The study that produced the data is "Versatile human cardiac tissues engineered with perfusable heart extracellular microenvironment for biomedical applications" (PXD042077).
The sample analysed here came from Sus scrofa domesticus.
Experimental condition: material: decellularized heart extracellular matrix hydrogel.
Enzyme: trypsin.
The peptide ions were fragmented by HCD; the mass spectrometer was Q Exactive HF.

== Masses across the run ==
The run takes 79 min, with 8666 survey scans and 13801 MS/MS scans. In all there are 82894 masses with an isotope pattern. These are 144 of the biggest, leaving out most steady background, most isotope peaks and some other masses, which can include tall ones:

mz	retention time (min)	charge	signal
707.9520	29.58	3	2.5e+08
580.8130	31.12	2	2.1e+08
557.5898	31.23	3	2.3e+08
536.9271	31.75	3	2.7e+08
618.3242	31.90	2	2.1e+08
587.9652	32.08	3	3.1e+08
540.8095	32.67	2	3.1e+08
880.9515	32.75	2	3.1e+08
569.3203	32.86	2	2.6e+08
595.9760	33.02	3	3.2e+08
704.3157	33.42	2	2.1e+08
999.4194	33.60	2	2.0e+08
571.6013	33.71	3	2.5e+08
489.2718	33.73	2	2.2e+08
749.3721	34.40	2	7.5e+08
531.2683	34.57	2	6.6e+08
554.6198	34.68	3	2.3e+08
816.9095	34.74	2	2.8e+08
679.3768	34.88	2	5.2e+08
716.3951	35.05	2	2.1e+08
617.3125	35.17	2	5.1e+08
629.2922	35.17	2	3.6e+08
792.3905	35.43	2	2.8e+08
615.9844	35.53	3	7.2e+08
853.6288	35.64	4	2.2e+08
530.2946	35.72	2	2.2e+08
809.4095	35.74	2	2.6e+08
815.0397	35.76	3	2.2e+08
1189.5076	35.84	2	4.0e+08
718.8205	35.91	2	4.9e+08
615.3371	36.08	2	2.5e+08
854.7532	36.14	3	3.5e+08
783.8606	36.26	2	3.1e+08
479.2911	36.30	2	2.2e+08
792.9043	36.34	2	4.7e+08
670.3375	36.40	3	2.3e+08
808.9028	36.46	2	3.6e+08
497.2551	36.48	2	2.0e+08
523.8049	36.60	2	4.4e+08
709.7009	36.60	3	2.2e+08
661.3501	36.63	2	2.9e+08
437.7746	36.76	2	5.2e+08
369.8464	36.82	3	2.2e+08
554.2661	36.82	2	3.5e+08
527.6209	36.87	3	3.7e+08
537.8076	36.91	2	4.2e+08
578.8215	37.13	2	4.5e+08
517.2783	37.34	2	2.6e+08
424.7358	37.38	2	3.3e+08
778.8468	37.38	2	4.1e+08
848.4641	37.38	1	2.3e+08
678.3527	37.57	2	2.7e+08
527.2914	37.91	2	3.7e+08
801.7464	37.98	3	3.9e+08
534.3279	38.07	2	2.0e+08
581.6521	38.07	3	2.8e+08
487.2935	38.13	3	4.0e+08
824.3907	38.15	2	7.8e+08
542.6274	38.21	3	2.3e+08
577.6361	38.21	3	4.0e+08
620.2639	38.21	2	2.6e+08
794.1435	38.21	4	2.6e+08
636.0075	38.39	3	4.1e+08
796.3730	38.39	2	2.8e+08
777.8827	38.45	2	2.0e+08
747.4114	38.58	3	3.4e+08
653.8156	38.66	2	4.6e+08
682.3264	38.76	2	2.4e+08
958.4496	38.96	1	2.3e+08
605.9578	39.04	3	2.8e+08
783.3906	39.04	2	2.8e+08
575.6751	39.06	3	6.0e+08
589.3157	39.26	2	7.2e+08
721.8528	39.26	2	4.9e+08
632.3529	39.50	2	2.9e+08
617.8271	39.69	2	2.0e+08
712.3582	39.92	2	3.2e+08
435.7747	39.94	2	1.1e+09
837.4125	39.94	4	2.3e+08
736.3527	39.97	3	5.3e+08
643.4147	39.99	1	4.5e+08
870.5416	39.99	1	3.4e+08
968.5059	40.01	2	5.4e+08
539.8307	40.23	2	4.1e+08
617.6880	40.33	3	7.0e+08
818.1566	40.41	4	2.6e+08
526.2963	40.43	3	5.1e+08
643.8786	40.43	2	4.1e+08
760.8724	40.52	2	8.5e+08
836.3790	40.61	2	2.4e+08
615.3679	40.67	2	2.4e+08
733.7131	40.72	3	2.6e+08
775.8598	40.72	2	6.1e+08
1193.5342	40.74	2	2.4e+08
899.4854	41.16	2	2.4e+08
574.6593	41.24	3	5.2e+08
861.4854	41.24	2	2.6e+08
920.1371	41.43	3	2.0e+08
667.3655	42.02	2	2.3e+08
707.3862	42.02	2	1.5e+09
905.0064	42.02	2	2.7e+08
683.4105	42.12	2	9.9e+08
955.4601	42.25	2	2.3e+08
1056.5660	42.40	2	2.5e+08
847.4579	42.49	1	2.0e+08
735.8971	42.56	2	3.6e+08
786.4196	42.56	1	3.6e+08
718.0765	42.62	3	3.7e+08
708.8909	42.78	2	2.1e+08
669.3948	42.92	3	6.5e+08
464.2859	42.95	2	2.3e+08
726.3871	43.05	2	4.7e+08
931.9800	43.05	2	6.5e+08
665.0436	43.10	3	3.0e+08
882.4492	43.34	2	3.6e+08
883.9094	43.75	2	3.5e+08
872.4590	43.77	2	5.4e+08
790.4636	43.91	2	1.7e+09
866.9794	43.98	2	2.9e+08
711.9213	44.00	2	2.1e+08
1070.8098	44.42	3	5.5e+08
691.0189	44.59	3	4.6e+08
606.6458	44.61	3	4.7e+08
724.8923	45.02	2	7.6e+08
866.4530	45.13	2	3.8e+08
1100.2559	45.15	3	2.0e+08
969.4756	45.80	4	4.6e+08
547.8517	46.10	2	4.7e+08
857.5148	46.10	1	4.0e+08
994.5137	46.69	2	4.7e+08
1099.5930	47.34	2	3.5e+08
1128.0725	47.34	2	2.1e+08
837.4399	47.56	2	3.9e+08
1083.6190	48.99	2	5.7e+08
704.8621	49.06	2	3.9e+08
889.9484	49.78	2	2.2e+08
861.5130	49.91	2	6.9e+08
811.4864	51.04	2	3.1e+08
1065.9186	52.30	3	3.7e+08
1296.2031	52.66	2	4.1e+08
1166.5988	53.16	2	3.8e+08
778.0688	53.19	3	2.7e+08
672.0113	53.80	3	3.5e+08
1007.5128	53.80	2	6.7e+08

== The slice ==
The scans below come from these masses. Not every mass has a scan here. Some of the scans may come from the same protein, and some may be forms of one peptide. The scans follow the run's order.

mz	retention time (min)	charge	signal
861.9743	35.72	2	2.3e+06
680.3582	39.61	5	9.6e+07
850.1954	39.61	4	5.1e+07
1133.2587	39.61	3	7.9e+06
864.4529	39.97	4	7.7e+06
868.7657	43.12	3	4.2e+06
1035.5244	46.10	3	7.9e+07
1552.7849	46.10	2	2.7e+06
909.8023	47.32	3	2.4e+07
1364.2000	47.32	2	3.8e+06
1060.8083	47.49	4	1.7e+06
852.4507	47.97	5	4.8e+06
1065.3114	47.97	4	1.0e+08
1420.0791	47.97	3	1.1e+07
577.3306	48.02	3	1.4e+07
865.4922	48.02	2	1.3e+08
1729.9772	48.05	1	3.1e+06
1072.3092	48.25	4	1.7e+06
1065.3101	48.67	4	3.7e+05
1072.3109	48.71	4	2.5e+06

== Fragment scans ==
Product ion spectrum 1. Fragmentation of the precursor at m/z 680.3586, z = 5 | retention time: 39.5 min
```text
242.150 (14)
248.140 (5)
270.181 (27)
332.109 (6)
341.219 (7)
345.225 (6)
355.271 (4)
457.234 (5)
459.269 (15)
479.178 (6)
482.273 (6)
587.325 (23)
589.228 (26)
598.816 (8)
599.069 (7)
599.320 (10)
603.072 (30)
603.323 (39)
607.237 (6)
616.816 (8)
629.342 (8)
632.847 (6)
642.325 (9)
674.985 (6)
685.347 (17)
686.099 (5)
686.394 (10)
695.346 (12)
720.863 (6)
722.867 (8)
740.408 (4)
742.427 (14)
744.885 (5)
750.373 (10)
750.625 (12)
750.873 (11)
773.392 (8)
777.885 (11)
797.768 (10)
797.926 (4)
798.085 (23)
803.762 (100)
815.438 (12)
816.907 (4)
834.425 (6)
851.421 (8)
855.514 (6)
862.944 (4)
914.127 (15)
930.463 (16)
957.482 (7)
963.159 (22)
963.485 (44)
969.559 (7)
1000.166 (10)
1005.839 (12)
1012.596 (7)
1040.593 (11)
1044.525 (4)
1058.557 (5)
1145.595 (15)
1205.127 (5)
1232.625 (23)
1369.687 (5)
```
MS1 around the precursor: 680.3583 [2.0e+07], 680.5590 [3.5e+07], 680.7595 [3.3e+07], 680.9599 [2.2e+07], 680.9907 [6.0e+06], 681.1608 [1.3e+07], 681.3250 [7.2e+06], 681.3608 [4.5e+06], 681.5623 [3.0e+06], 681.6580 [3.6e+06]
Proposed sequence: VAVIQFSEDPRVEFLLNAHSSKDEVQNAVR
Confidence: 0.99
Alternatives: nothing close
Protein: Collagen alpha-3(VI) chain (COL6A3, A0A8D0XST9)
Explained peaks: 242.150 is int IQ, 270.181 is b3, 332.109 is int SED, 341.219 is int VIQ, 345.225 is y3, 457.234 is y12+++, 459.269 is y4, 479.178 is int FSED, 482.273 is int PRVE, 587.325 is y5, 616.816 is y11++, 629.342 is int PRVEF, 685.347 is y12++, 686.394 is y6, 720.863 is y13++, 742.427 is int PRVEFL, 777.885 is y14++, 803.762 is y21+++, 815.438 is y7, 834.425 is y15++, 914.127 is y24+++, 930.463 is y8, 963.159 is y25+++, 963.485 is y25+++ iso1, 1005.839 is y26+++, 1058.557 is y9, 1145.595 is y10, 1205.127 is y21++, 1232.625 is y11, 1369.687 is y12

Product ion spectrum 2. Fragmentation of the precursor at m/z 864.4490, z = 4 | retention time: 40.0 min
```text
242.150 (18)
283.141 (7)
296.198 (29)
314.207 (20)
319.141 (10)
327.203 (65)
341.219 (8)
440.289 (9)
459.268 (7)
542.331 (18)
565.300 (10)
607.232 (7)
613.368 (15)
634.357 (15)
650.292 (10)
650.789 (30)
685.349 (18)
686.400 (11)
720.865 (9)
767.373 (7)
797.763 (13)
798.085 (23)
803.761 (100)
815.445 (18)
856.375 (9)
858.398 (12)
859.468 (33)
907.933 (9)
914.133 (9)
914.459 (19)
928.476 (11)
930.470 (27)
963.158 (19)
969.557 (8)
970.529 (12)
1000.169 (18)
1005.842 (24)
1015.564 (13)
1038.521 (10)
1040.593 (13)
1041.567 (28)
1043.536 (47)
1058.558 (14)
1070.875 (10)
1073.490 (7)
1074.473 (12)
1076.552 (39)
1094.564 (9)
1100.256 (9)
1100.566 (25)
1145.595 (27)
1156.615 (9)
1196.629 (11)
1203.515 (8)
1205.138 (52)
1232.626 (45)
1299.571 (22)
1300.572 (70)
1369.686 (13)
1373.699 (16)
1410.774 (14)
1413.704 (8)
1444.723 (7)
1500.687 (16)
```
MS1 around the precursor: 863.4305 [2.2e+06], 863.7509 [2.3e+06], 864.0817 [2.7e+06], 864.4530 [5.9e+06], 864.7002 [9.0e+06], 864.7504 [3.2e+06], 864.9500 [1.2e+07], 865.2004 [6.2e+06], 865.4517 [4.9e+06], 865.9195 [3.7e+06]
Relative to scan 1, this peptide measures about 57.01 Da heavier. The peaks in common include that scan's y12, y12++, y13++, y21++, y21+++, y24+++, y25+++ and y26+++.
Proposed sequence: [+57.0215]-VAVIQFSEDPRVEFLLNAHSSKDEVQNAVR
Confidence: 0.70
Alternatives: nothing close
Protein: Collagen alpha-3(VI) chain (COL6A3, A0A8D0XST9), if the peptide is right
Explained peaks: 242.150 is int IQ, 327.203 is b3, 341.219 is int VIQ, 440.289 is b4, 459.268 is y4, 685.349 is y12++, 686.400 is y6, 720.865 is y13++, 803.761 is y21+++, 815.445 is y7, 914.133 is y24+++, 914.459 is b8-NH3, 930.470 is y8, 963.158 is y25+++, 1005.842 is y26+++, 1058.558 is y9, 1076.552 is y28+++, 1145.595 is y10, 1156.615 is y20++, 1196.629 is y21-NH3++, 1205.138 is y21++, 1232.626 is y11, 1369.686 is y12

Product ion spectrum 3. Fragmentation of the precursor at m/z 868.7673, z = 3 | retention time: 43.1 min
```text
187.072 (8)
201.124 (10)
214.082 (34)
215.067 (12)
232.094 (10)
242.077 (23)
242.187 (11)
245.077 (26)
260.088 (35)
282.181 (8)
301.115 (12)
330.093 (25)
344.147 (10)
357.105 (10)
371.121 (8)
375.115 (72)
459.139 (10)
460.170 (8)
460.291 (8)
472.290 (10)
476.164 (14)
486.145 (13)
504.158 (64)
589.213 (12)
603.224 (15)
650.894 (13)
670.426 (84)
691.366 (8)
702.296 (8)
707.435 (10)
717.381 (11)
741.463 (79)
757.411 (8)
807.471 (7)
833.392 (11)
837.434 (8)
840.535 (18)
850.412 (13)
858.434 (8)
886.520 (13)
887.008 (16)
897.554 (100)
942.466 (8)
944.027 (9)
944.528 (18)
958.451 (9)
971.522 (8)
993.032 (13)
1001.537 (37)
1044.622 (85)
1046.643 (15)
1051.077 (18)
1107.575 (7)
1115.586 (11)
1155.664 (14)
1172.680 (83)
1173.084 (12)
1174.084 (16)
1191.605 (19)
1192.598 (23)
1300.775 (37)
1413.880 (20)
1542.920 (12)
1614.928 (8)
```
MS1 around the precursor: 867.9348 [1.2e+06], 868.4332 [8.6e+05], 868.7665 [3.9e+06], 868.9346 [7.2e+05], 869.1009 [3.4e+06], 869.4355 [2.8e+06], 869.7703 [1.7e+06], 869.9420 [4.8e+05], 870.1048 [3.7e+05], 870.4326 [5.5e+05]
Proposed sequence: [+57.0215]-SDDEVDDSAAELKQFGVAPLTIAR
Confidence: 0.75
Alternatives: nothing close
Protein: Collagen alpha-3(VI) chain (COL6A3, A0A8D0XST9), if the peptide is right
Explained peaks: 232.094 is a2, 242.077 is b2-H2O, 242.187 is int LK, 245.077 is int DE, 260.088 is b2, 282.181 is int APL, 344.147 is int DEV, 357.105 is b3-H2O, 375.115 is b3, 460.291 is y4, 476.164 is a4, 486.145 is b4-H2O, 504.158 is b4, 603.224 is b5, 650.894 is y12++, 670.426 is y6, 707.435 is y13++, 741.463 is y7, 807.471 is y15++, 840.535 is y8, 886.520 is y17++, 897.554 is y9, 944.027 is y18++, 944.528 is y18++ iso1, 993.032 is y19-NH3++, 1001.537 is y19++, 1044.622 is y10, 1051.077 is y20++, 1115.586 is y21++, 1155.664 is y11-NH3, 1172.680 is y11, 1173.084 is y22++, 1300.775 is y12, 1413.880 is y13, 1542.920 is y14

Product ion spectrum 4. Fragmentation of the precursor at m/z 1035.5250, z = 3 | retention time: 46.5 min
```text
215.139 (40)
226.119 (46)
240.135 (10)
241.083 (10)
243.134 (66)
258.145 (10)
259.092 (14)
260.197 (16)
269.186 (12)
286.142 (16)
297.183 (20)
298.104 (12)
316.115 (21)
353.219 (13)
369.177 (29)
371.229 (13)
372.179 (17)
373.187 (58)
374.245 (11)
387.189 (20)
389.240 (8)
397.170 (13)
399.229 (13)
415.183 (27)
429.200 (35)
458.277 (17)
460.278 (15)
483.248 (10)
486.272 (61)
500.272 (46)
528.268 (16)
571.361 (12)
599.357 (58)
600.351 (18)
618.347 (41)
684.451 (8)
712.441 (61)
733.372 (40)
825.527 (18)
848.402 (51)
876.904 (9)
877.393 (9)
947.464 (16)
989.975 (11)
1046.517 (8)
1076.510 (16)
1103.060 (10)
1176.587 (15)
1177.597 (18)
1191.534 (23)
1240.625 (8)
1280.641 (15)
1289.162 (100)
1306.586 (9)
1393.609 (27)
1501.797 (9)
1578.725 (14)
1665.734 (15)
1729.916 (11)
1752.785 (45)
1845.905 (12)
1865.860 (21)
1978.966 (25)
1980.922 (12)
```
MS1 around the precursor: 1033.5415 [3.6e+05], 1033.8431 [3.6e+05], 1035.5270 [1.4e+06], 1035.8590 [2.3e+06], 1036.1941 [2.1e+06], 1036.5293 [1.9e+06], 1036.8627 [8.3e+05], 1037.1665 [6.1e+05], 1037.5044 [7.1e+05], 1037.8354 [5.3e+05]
Proposed sequence: IEEGVPQFLILISSGKSDDEVDDSAAELK
Confidence: 0.99
Alternatives: nothing close
Protein: Collagen alpha-3(VI) chain (COL6A3, A0A8D0XST9)
Explained peaks: 215.139 is a2, 226.119 is int PQ, 241.083 is int EE-H2O, 243.134 is b2, 259.092 is int EE, 260.197 is y2, 286.142 is int EGV, 298.104 is int EEG-H2O, 316.115 is int EEG, 371.229 is y3-H2O, 372.179 is b3, 373.187 is int PQF, 374.245 is int FLI, 389.240 is y3, 415.183 is int EEGV, 429.200 is b4, 460.278 is y4, 486.272 is int PQFL, 500.272 is a5, 528.268 is b5, 599.357 is int PQFLI, 618.347 is y6, 712.441 is int PQFLIL, 733.372 is y7, 848.402 is y8, 876.904 is y17++, 947.464 is y9, 989.975 is y19++, 1046.517 is y20++, 1076.510 is y10, 1103.060 is y21++, 1176.587 is y22++, 1177.597 is b22-H2O++, 1191.534 is y11, 1240.625 is y23++, 1280.641 is y24-NH3++, 1289.162 is y24++, 1306.586 is y12, 1393.609 is y13, 1578.725 is y15, 1665.734 is y16, 1752.785 is y17, 1865.860 is y18, 1978.966 is y19

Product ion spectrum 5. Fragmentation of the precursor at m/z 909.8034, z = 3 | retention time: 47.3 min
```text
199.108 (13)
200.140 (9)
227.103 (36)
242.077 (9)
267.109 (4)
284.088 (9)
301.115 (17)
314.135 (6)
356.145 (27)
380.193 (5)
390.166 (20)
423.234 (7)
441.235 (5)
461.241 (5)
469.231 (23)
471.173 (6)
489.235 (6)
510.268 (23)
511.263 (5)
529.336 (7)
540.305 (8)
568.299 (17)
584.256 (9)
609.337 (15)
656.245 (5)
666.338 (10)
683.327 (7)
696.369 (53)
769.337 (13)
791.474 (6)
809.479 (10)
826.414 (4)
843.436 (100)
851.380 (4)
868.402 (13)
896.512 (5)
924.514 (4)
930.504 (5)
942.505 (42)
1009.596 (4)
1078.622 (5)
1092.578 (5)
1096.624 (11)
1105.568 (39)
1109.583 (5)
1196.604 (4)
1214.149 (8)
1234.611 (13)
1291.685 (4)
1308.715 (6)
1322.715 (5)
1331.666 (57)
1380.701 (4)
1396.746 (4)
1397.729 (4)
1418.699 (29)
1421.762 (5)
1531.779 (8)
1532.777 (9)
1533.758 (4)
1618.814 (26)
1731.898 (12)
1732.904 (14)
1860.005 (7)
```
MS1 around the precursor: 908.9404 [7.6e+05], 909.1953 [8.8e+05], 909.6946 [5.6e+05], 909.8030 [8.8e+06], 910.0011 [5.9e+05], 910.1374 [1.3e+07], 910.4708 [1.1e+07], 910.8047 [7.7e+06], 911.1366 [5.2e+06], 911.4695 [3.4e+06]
Proposed sequence: NADPEELVKISLSPEYVFSVSTFR
Confidence: 0.99
Alternatives: nothing close
Protein: Collagen alpha-3(VI) chain (COL6A3, A0A8D0XST9)
Explained peaks: 199.108 is int PE-CO, 227.103 is int PE, 284.088 is b3-NH3, 301.115 is b3, 314.135 is int SPE, 356.145 is int PEE, 390.166 is int PEY, 423.234 is y3, 469.231 is int PEEL, 471.173 is int DPEE, 489.235 is int PEYV, 510.268 is y4, 568.299 is int PEELV, 609.337 is y5, 666.338 is y11++, 696.369 is y6, 769.337 is b7, 826.414 is y7-NH3, 843.436 is y7, 851.380 is b8-NH3, 868.402 is b8, 930.504 is y16++, 942.505 is y8, 1105.568 is y9, 1109.583 is b10, 1214.149 is y21++, 1234.611 is y10, 1291.685 is b12-H2O, 1331.666 is y11, 1396.746 is b13, 1418.699 is y12, 1531.779 is y13, 1532.777 is y13 iso1, 1618.814 is y14, 1731.898 is y15, 1732.904 is y15 iso1, 1860.005 is y16

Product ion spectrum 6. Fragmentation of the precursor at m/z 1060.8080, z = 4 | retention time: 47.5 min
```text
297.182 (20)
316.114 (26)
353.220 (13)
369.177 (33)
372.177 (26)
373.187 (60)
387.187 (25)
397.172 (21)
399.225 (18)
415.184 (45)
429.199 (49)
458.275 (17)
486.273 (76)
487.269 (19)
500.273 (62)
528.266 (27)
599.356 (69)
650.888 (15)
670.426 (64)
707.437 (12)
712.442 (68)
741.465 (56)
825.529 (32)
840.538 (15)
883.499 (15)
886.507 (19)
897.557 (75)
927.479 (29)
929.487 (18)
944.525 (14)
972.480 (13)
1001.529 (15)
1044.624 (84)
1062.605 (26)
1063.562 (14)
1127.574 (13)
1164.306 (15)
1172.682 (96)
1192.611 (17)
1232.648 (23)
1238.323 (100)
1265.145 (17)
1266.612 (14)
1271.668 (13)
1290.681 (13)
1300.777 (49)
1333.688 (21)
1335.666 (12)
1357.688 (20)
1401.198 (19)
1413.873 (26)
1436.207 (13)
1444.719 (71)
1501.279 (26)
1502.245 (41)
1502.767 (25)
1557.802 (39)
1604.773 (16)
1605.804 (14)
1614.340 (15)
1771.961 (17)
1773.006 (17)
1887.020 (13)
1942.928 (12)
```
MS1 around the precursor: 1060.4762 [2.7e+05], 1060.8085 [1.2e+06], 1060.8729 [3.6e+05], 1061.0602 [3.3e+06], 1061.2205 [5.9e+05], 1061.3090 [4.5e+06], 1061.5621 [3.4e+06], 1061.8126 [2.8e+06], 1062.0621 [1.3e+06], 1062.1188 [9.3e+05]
Proposed sequence: IEEGVPQFLILISSGKSD[-18.0106]DEVDDSAAELKQFGVAPLTIAR
Confidence: 0.35
Alternatives: IEEGVPQFLILISSGKSDD[-18.0106]EVDDSAAELKQFGVAPLTIAR, 0.35; IEEGVPQFLILISSGKSDDEVD[-18.0106]DSAAELKQFGVAPLTIAR, 0.05; IEEGVPQFLILISSGKSDDE[-18.0106]VDDSAAELKQFGVAPLTIAR, 0.05
Protein: Collagen alpha-3(VI) chain (COL6A3, A0A8D0XST9), if the peptide is right
Explained peaks (top candidate): 316.114 is int EEG, 372.177 is b3, 373.187 is int PQF, 415.184 is int EEGV, 429.199 is b4, 486.273 is int PQFL, 500.273 is a5, 528.266 is b5, 599.356 is int PQFLI, 650.888 is y12++, 670.426 is y6, 707.437 is y13++, 712.442 is int PQFLIL, 741.465 is y7, 840.538 is y8, 886.507 is y17++, 897.557 is y9, 1001.529 is y19++, 1044.624 is y10, 1172.682 is y11, 1238.323 is y35+++, 1265.145 is y24++, 1300.777 is y12, 1357.688 is y26++, 1401.198 is y27++, 1413.873 is y13, 1436.207 is y28-NH3++, 1444.719 is y28++, 1501.279 is y29++, 1557.802 is y30++, 1614.340 is y31++, 1887.020 is y18

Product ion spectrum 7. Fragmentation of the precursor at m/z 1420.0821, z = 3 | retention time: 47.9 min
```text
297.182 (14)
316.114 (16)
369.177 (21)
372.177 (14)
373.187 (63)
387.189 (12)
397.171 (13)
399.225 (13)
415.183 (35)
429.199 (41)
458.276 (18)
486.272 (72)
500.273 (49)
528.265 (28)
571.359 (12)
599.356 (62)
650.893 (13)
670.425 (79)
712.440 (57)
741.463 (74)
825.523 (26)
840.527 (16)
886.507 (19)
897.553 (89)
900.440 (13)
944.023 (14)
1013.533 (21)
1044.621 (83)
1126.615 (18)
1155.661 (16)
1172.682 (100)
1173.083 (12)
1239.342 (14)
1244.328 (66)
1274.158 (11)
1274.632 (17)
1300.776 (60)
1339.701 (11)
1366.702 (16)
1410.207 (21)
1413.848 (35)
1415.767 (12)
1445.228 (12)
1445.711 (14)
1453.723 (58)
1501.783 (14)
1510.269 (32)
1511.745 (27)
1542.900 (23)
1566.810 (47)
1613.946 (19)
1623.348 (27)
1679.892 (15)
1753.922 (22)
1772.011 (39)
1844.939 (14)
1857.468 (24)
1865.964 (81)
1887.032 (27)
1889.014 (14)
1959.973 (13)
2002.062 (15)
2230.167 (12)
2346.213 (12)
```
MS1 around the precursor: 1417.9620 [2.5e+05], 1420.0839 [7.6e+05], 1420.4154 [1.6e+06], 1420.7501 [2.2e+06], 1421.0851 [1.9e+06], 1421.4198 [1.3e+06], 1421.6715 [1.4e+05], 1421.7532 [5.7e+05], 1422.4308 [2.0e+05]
Relative to scan 4, the neutral mass is about 1153.67 Da heavier. The peaks in common include that scan's b3, b4 and b5. Moved by the same mass: scan 4's y2 to 1413.848 (y13 here), y3 to 1542.900 (y14 here), y4 to 1613.946 (y15 here), y6 to 1772.011 (y17 here), y7 to 1887.032 (y18 here).
Proposed sequence: IEEGVPQFLILISSGKSDDEVDDSAAELKQFGVAPLTIAR
Confidence: 0.99
Alternatives: nothing close
Protein: Collagen alpha-3(VI) chain (COL6A3, A0A8D0XST9)
Explained peaks: 316.114 is int EEG, 372.177 is b3, 373.187 is int PQF, 415.183 is int EEGV, 429.199 is b4, 486.272 is int PQFL, 500.273 is a5, 528.265 is b5, 599.356 is int PQFLI, 650.893 is y12++, 670.425 is y6, 712.440 is int PQFLIL, 741.463 is y7, 840.527 is y8, 886.507 is y17++, 897.553 is y9, 900.440 is b8, 944.023 is y18++, 1013.533 is b9, 1044.621 is y10, 1126.615 is b10, 1155.661 is y11-NH3, 1172.682 is y11, 1300.776 is y12, 1366.702 is y26++, 1410.207 is y27++, 1413.848 is y13, 1453.723 is y28++, 1510.269 is y29++, 1542.900 is y14, 1566.810 is y30++, 1613.946 is y15, 1623.348 is y31++, 1679.892 is y32++, 1772.011 is y17, 1857.468 is y35-NH3++, 1887.032 is y18, 2002.062 is y19, 2230.167 is y21

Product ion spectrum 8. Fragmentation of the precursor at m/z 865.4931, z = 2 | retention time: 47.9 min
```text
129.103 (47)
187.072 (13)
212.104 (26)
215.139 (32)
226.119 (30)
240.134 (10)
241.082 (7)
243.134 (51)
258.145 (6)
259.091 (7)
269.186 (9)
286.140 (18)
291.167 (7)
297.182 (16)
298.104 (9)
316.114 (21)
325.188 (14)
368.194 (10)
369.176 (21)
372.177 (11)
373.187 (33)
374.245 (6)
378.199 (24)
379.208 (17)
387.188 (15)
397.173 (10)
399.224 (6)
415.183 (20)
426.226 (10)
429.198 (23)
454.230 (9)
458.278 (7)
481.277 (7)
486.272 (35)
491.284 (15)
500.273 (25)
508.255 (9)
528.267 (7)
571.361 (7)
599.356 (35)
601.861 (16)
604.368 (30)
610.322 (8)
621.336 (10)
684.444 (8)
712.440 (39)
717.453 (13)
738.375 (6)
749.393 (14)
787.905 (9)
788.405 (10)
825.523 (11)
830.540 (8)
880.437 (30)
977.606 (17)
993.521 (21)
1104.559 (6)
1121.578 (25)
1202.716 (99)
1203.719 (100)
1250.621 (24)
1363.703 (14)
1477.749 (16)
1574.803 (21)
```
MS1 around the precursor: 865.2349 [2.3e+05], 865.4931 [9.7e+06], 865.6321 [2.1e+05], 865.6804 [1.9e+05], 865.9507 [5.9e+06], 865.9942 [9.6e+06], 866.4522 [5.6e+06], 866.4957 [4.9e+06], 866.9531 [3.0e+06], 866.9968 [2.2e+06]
Relative to scan 4, this peptide measures about 1374.58 Da lighter. Recurring here: that scan's b2, b3, b4 and b5. Moved by the same mass, divided by the ion's charge: that scan's y17 to 378.199 (y4 here), y18 to 491.284 (y5 here), y24++ to 601.861 (y11++ here).
Proposed sequence: IEEGVPQFLILISSGK
Confidence: 0.99
Alternatives: nothing close
Protein: Collagen alpha-3(VI) chain (COL6A3, A0A8D0XST9)
Explained peaks: 129.103 is y1-H2O, 215.139 is a2, 243.134 is b2, 286.140 is int EGV, 291.167 is y3, 298.104 is int EEG-H2O, 316.114 is int EEG, 325.188 is int VPQ, 372.177 is b3, 373.187 is int PQF, 374.245 is int FLI, 378.199 is y4, 415.183 is int EEGV, 429.198 is b4, 486.272 is int PQFL, 491.284 is y5, 500.273 is a5, 528.267 is b5, 599.356 is int PQFLI, 601.861 is y11++, 604.368 is y6, 712.440 is int PQFLIL, 717.453 is y7, 830.540 is y8, 977.606 is y9, 1202.716 is y11, 1203.719 is y11 iso1

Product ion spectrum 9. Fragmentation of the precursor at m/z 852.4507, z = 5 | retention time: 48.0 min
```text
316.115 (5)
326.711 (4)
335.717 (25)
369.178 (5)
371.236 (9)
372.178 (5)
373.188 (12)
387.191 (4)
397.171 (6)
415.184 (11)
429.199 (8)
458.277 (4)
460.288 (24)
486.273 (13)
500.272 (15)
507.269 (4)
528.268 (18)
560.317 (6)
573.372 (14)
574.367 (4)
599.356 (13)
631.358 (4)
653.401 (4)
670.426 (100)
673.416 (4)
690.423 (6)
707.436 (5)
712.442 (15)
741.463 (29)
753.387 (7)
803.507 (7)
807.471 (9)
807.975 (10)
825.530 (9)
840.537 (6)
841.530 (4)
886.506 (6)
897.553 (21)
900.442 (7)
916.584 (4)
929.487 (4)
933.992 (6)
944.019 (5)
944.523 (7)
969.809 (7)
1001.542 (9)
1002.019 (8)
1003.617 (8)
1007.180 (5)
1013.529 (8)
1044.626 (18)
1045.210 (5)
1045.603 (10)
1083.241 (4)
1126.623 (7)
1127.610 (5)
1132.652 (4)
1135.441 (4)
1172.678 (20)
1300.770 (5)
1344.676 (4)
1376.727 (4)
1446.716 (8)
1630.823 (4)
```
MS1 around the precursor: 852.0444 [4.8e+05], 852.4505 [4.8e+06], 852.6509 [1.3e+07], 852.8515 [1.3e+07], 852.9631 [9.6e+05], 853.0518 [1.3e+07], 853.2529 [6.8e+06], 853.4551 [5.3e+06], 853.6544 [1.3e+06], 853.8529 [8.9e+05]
The same neutral mass as scan 7, in a different charge state and at about the same time. Shared peaks include that scan's y7, y8, y9, y10, y11, y12, y17++ and y18++.
Proposed sequence: IEEGVPQFLILISSGKSDDEVDDSAAELKQFGVAPLTIAR
Confidence: 0.99
Alternatives: nothing close
Protein: Collagen alpha-3(VI) chain (COL6A3, A0A8D0XST9)
Explained peaks: 316.115 is int EEG, 326.711 is y6-H2O++, 335.717 is y6++, 371.236 is y7++, 372.178 is b3, 373.188 is int PQF, 415.184 is int EEGV, 429.199 is b4, 460.288 is y4, 486.273 is int PQFL, 500.272 is a5, 528.268 is b5, 573.372 is y5, 599.356 is int PQFLI, 653.401 is y6-NH3, 670.426 is y6, 707.436 is y13++, 712.442 is int PQFLIL, 741.463 is y7, 753.387 is b7, 807.471 is y15++, 807.975 is y15++ iso1, 840.537 is y8, 886.506 is y17++, 897.553 is y9, 900.442 is b8, 944.019 is y18++, 944.523 is y18++ iso1, 1001.542 is y19++, 1007.180 is y29+++, 1013.529 is b9, 1044.626 is y10, 1126.623 is b10, 1172.678 is y11, 1300.770 is y12

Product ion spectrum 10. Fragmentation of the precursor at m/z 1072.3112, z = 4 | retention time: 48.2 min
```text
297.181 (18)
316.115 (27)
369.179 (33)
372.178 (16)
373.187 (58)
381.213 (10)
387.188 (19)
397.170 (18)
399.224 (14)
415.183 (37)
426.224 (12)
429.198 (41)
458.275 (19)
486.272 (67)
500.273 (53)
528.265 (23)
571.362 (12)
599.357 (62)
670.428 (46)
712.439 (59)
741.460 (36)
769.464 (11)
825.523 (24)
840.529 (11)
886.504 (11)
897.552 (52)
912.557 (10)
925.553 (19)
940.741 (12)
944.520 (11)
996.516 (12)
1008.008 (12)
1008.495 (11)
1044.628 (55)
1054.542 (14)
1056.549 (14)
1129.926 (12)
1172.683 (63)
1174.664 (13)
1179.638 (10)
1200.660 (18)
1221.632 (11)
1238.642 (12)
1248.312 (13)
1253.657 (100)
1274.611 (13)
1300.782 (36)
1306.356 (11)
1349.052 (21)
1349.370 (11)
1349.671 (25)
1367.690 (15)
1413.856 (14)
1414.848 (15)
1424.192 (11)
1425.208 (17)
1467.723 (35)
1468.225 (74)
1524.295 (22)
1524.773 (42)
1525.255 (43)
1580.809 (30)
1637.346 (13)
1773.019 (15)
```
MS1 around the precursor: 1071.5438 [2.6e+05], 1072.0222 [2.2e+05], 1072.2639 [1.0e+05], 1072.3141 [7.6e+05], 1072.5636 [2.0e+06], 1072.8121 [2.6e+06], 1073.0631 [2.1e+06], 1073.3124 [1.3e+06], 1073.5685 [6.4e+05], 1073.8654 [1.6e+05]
Proposed sequence: IEEGVPQFLILISS[+27.9949]GKSDDEVDDSAAELKQFGVAPLTIAR
Confidence: 0.10
Alternatives: IEEGVPQFLILISSGKS[+27.9949]DDEVDDSAAELKQFGVAPLTIAR, 0.10; IEEGVPQFLILIS[+27.9949]SGKSDDEVDDSAAELKQFGVAPLTIAR, 0.10
Protein: Collagen alpha-3(VI) chain (COL6A3, A0A8D0XST9), if the peptide is right
Explained peaks (top candidate): 316.115 is int EEG, 372.178 is b3, 373.187 is int PQF, 415.183 is int EEGV, 429.198 is b4, 486.272 is int PQFL, 500.273 is a5, 528.265 is b5, 599.357 is int PQFLI, 670.428 is y6, 712.439 is int PQFLIL, 741.460 is y7, 840.529 is y8, 886.504 is y17++, 897.552 is y9, 996.516 is b9-NH3, 1044.628 is y10, 1172.683 is y11, 1221.632 is y23-H2O++, 1238.642 is b35+++, 1253.657 is y35+++, 1300.782 is y12, 1413.856 is y13, 1414.848 is y13 iso1, 1424.192 is y27++, 1467.723 is y28++, 1468.225 is y28++ iso1, 1580.809 is y30++, 1637.346 is y31++

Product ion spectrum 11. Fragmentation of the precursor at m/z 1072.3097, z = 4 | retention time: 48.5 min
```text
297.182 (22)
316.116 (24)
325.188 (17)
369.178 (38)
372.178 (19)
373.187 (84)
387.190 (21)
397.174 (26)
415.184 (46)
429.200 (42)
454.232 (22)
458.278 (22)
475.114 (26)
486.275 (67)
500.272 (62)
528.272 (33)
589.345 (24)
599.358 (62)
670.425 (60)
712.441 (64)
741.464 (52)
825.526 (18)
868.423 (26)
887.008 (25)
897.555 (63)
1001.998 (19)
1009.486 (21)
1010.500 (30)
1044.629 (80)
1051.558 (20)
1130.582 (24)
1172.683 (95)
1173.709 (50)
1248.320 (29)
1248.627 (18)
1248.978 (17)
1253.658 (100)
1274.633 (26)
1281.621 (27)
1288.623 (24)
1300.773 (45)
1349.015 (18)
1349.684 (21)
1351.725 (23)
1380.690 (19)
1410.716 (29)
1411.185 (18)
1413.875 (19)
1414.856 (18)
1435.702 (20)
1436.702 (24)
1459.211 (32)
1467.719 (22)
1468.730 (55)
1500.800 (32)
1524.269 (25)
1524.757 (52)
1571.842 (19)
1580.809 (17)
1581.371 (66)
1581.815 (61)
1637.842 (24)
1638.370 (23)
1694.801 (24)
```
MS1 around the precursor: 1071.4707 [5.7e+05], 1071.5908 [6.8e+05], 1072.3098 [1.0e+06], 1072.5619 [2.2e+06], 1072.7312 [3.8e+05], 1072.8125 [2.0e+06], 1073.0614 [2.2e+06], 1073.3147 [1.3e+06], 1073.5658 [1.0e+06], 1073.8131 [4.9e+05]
Proposed sequence: IEEGVPQFLILISSGKSDDEVDDS[+27.9949]AAELKQFGVAPLTIAR
Confidence: 0.15
Alternatives: IEEGVPQFLILISSGKS[+27.9949]DDEVDDSAAELKQFGVAPLTIAR, 0.15; IEEGVPQFLILIS[+27.9949]SGKSDDEVDDSAAELKQFGVAPLTIAR, 0.05; IEEGVPQFLILISS[+27.9949]GKSDDEVDDSAAELKQFGVAPLTIAR, 0.05
Protein: Collagen alpha-3(VI) chain (COL6A3, A0A8D0XST9), if the peptide is right
Explained peaks (top candidate): 316.116 is int EEG, 325.188 is int VPQ, 372.178 is b3, 373.187 is int PQF, 415.184 is int EEGV, 429.200 is b4, 486.275 is int PQFL, 500.272 is a5, 528.272 is b5, 599.358 is int PQFLI, 670.425 is y6, 712.441 is int PQFLIL, 741.464 is y7, 897.555 is y9, 1044.629 is y10, 1172.683 is y11, 1253.658 is y35+++, 1300.773 is y12, 1380.690 is y26++, 1413.875 is y13, 1459.211 is y28-NH3++, 1467.719 is y28++, 1524.269 is y29++, 1580.809 is y30++

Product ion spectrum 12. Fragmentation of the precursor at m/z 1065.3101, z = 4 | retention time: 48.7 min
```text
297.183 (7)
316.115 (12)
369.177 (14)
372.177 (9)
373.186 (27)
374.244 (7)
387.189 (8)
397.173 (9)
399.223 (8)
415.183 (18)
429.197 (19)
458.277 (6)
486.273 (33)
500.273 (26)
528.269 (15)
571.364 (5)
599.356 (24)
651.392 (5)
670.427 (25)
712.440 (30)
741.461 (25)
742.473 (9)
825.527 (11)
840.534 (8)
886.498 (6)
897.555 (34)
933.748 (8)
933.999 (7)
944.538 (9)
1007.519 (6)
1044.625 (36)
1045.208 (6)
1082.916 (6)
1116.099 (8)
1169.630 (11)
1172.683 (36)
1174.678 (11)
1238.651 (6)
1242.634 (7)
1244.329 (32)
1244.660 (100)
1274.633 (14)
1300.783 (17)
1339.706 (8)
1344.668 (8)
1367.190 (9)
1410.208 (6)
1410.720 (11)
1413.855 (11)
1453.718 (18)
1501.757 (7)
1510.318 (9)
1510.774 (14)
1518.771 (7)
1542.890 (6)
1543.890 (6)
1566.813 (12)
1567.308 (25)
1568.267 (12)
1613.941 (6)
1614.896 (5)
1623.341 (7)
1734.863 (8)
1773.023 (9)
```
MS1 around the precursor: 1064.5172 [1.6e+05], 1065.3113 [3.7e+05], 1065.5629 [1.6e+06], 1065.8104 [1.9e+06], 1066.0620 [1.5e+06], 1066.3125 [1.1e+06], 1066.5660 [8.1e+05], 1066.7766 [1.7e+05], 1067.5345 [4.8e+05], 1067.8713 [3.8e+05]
Same neutral mass as scan 9, at another charge. Shared peaks include that scan's y6, y7, y8, y9, y10, y11, y12 and y17++.
Proposed sequence: IEEGVPQFLILISSGKSDDEVDDSAAELKQFGVAPLTIAR
Confidence: 0.90
Alternatives: nothing close
Protein: Collagen alpha-3(VI) chain (COL6A3, A0A8D0XST9)
Explained peaks: 316.115 is int EEG, 372.177 is b3, 373.186 is int PQF, 374.244 is int FLI, 415.183 is int EEGV, 429.197 is b4, 486.273 is int PQFL, 500.273 is a5, 528.269 is b5, 599.356 is int PQFLI, 670.427 is y6, 712.440 is int PQFLIL, 741.461 is y7, 840.534 is y8, 886.498 is y17++, 897.555 is y9, 1044.625 is y10, 1172.683 is y11, 1244.329 is y35+++, 1244.660 is y35+++ iso1, 1300.783 is y12, 1410.208 is y27++, 1410.720 is y27++ iso1, 1413.855 is y13, 1453.718 is y28++, 1501.757 is y29-NH3++, 1542.890 is y14, 1543.890 is y14 iso1, 1566.813 is y30++, 1567.308 is y30++ iso1, 1613.941 is y15, 1623.341 is y31++

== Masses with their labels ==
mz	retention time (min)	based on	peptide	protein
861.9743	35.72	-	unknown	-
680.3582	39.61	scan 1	VAVIQFSEDPRVEFLLNAHSSKDEVQNAVR	COL6A3
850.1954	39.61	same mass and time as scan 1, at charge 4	VAVIQFSEDPRVEFLLNAHSSKDEVQNAVR	COL6A3
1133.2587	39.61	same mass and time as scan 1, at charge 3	VAVIQFSEDPRVEFLLNAHSSKDEVQNAVR	COL6A3
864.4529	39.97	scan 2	[+57.0215]-VAVIQFSEDPRVEFLLNAHSSKDEVQNAVR (uncertain)	COL6A3, if the peptide is right
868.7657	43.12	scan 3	[+57.0215]-SDDEVDDSAAELKQFGVAPLTIAR (uncertain)	COL6A3, if the peptide is right
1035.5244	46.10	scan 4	IEEGVPQFLILISSGKSDDEVDDSAAELK	COL6A3
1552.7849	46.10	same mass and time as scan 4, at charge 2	IEEGVPQFLILISSGKSDDEVDDSAAELK	COL6A3
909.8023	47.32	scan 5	NADPEELVKISLSPEYVFSVSTFR	COL6A3
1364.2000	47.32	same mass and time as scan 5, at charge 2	NADPEELVKISLSPEYVFSVSTFR	COL6A3
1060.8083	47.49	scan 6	IEEGVPQFLILISSGKSD[-18.0106]DEVDDSAAELKQFGVAPLTIAR (only a guess)	COL6A3, if the peptide is right
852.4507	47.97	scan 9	IEEGVPQFLILISSGKSDDEVDDSAAELKQFGVAPLTIAR	COL6A3
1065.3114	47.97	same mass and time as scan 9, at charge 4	IEEGVPQFLILISSGKSDDEVDDSAAELKQFGVAPLTIAR	COL6A3
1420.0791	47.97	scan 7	IEEGVPQFLILISSGKSDDEVDDSAAELKQFGVAPLTIAR	COL6A3
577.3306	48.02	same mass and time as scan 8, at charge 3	IEEGVPQFLILISSGK	COL6A3
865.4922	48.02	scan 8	IEEGVPQFLILISSGK	COL6A3
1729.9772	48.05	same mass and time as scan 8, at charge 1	IEEGVPQFLILISSGK	COL6A3
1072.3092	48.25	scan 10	IEEGVPQFLILISS[+27.9949]GKSDDEVDDSAAELKQFGVAPLTIAR (only a guess)	COL6A3, if the peptide is right
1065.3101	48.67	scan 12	IEEGVPQFLILISSGKSDDEVDDSAAELKQFGVAPLTIAR	COL6A3
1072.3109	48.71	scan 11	IEEGVPQFLILISSGKSDDEVDDS[+27.9949]AAELKQFGVAPLTIAR (only a guess)	COL6A3, if the peptide is right

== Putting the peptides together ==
- Scans 1, 4, 5, 7, 8, 9 and 12: 5 peptides of Collagen alpha-3(VI) chain (COL6A3, A0A8D0XST9). These scans cover residues 1270-1299 and 1331-1394 of its 3191 residues. Scans 2, 3, 6, 10 and 11 may belong here too.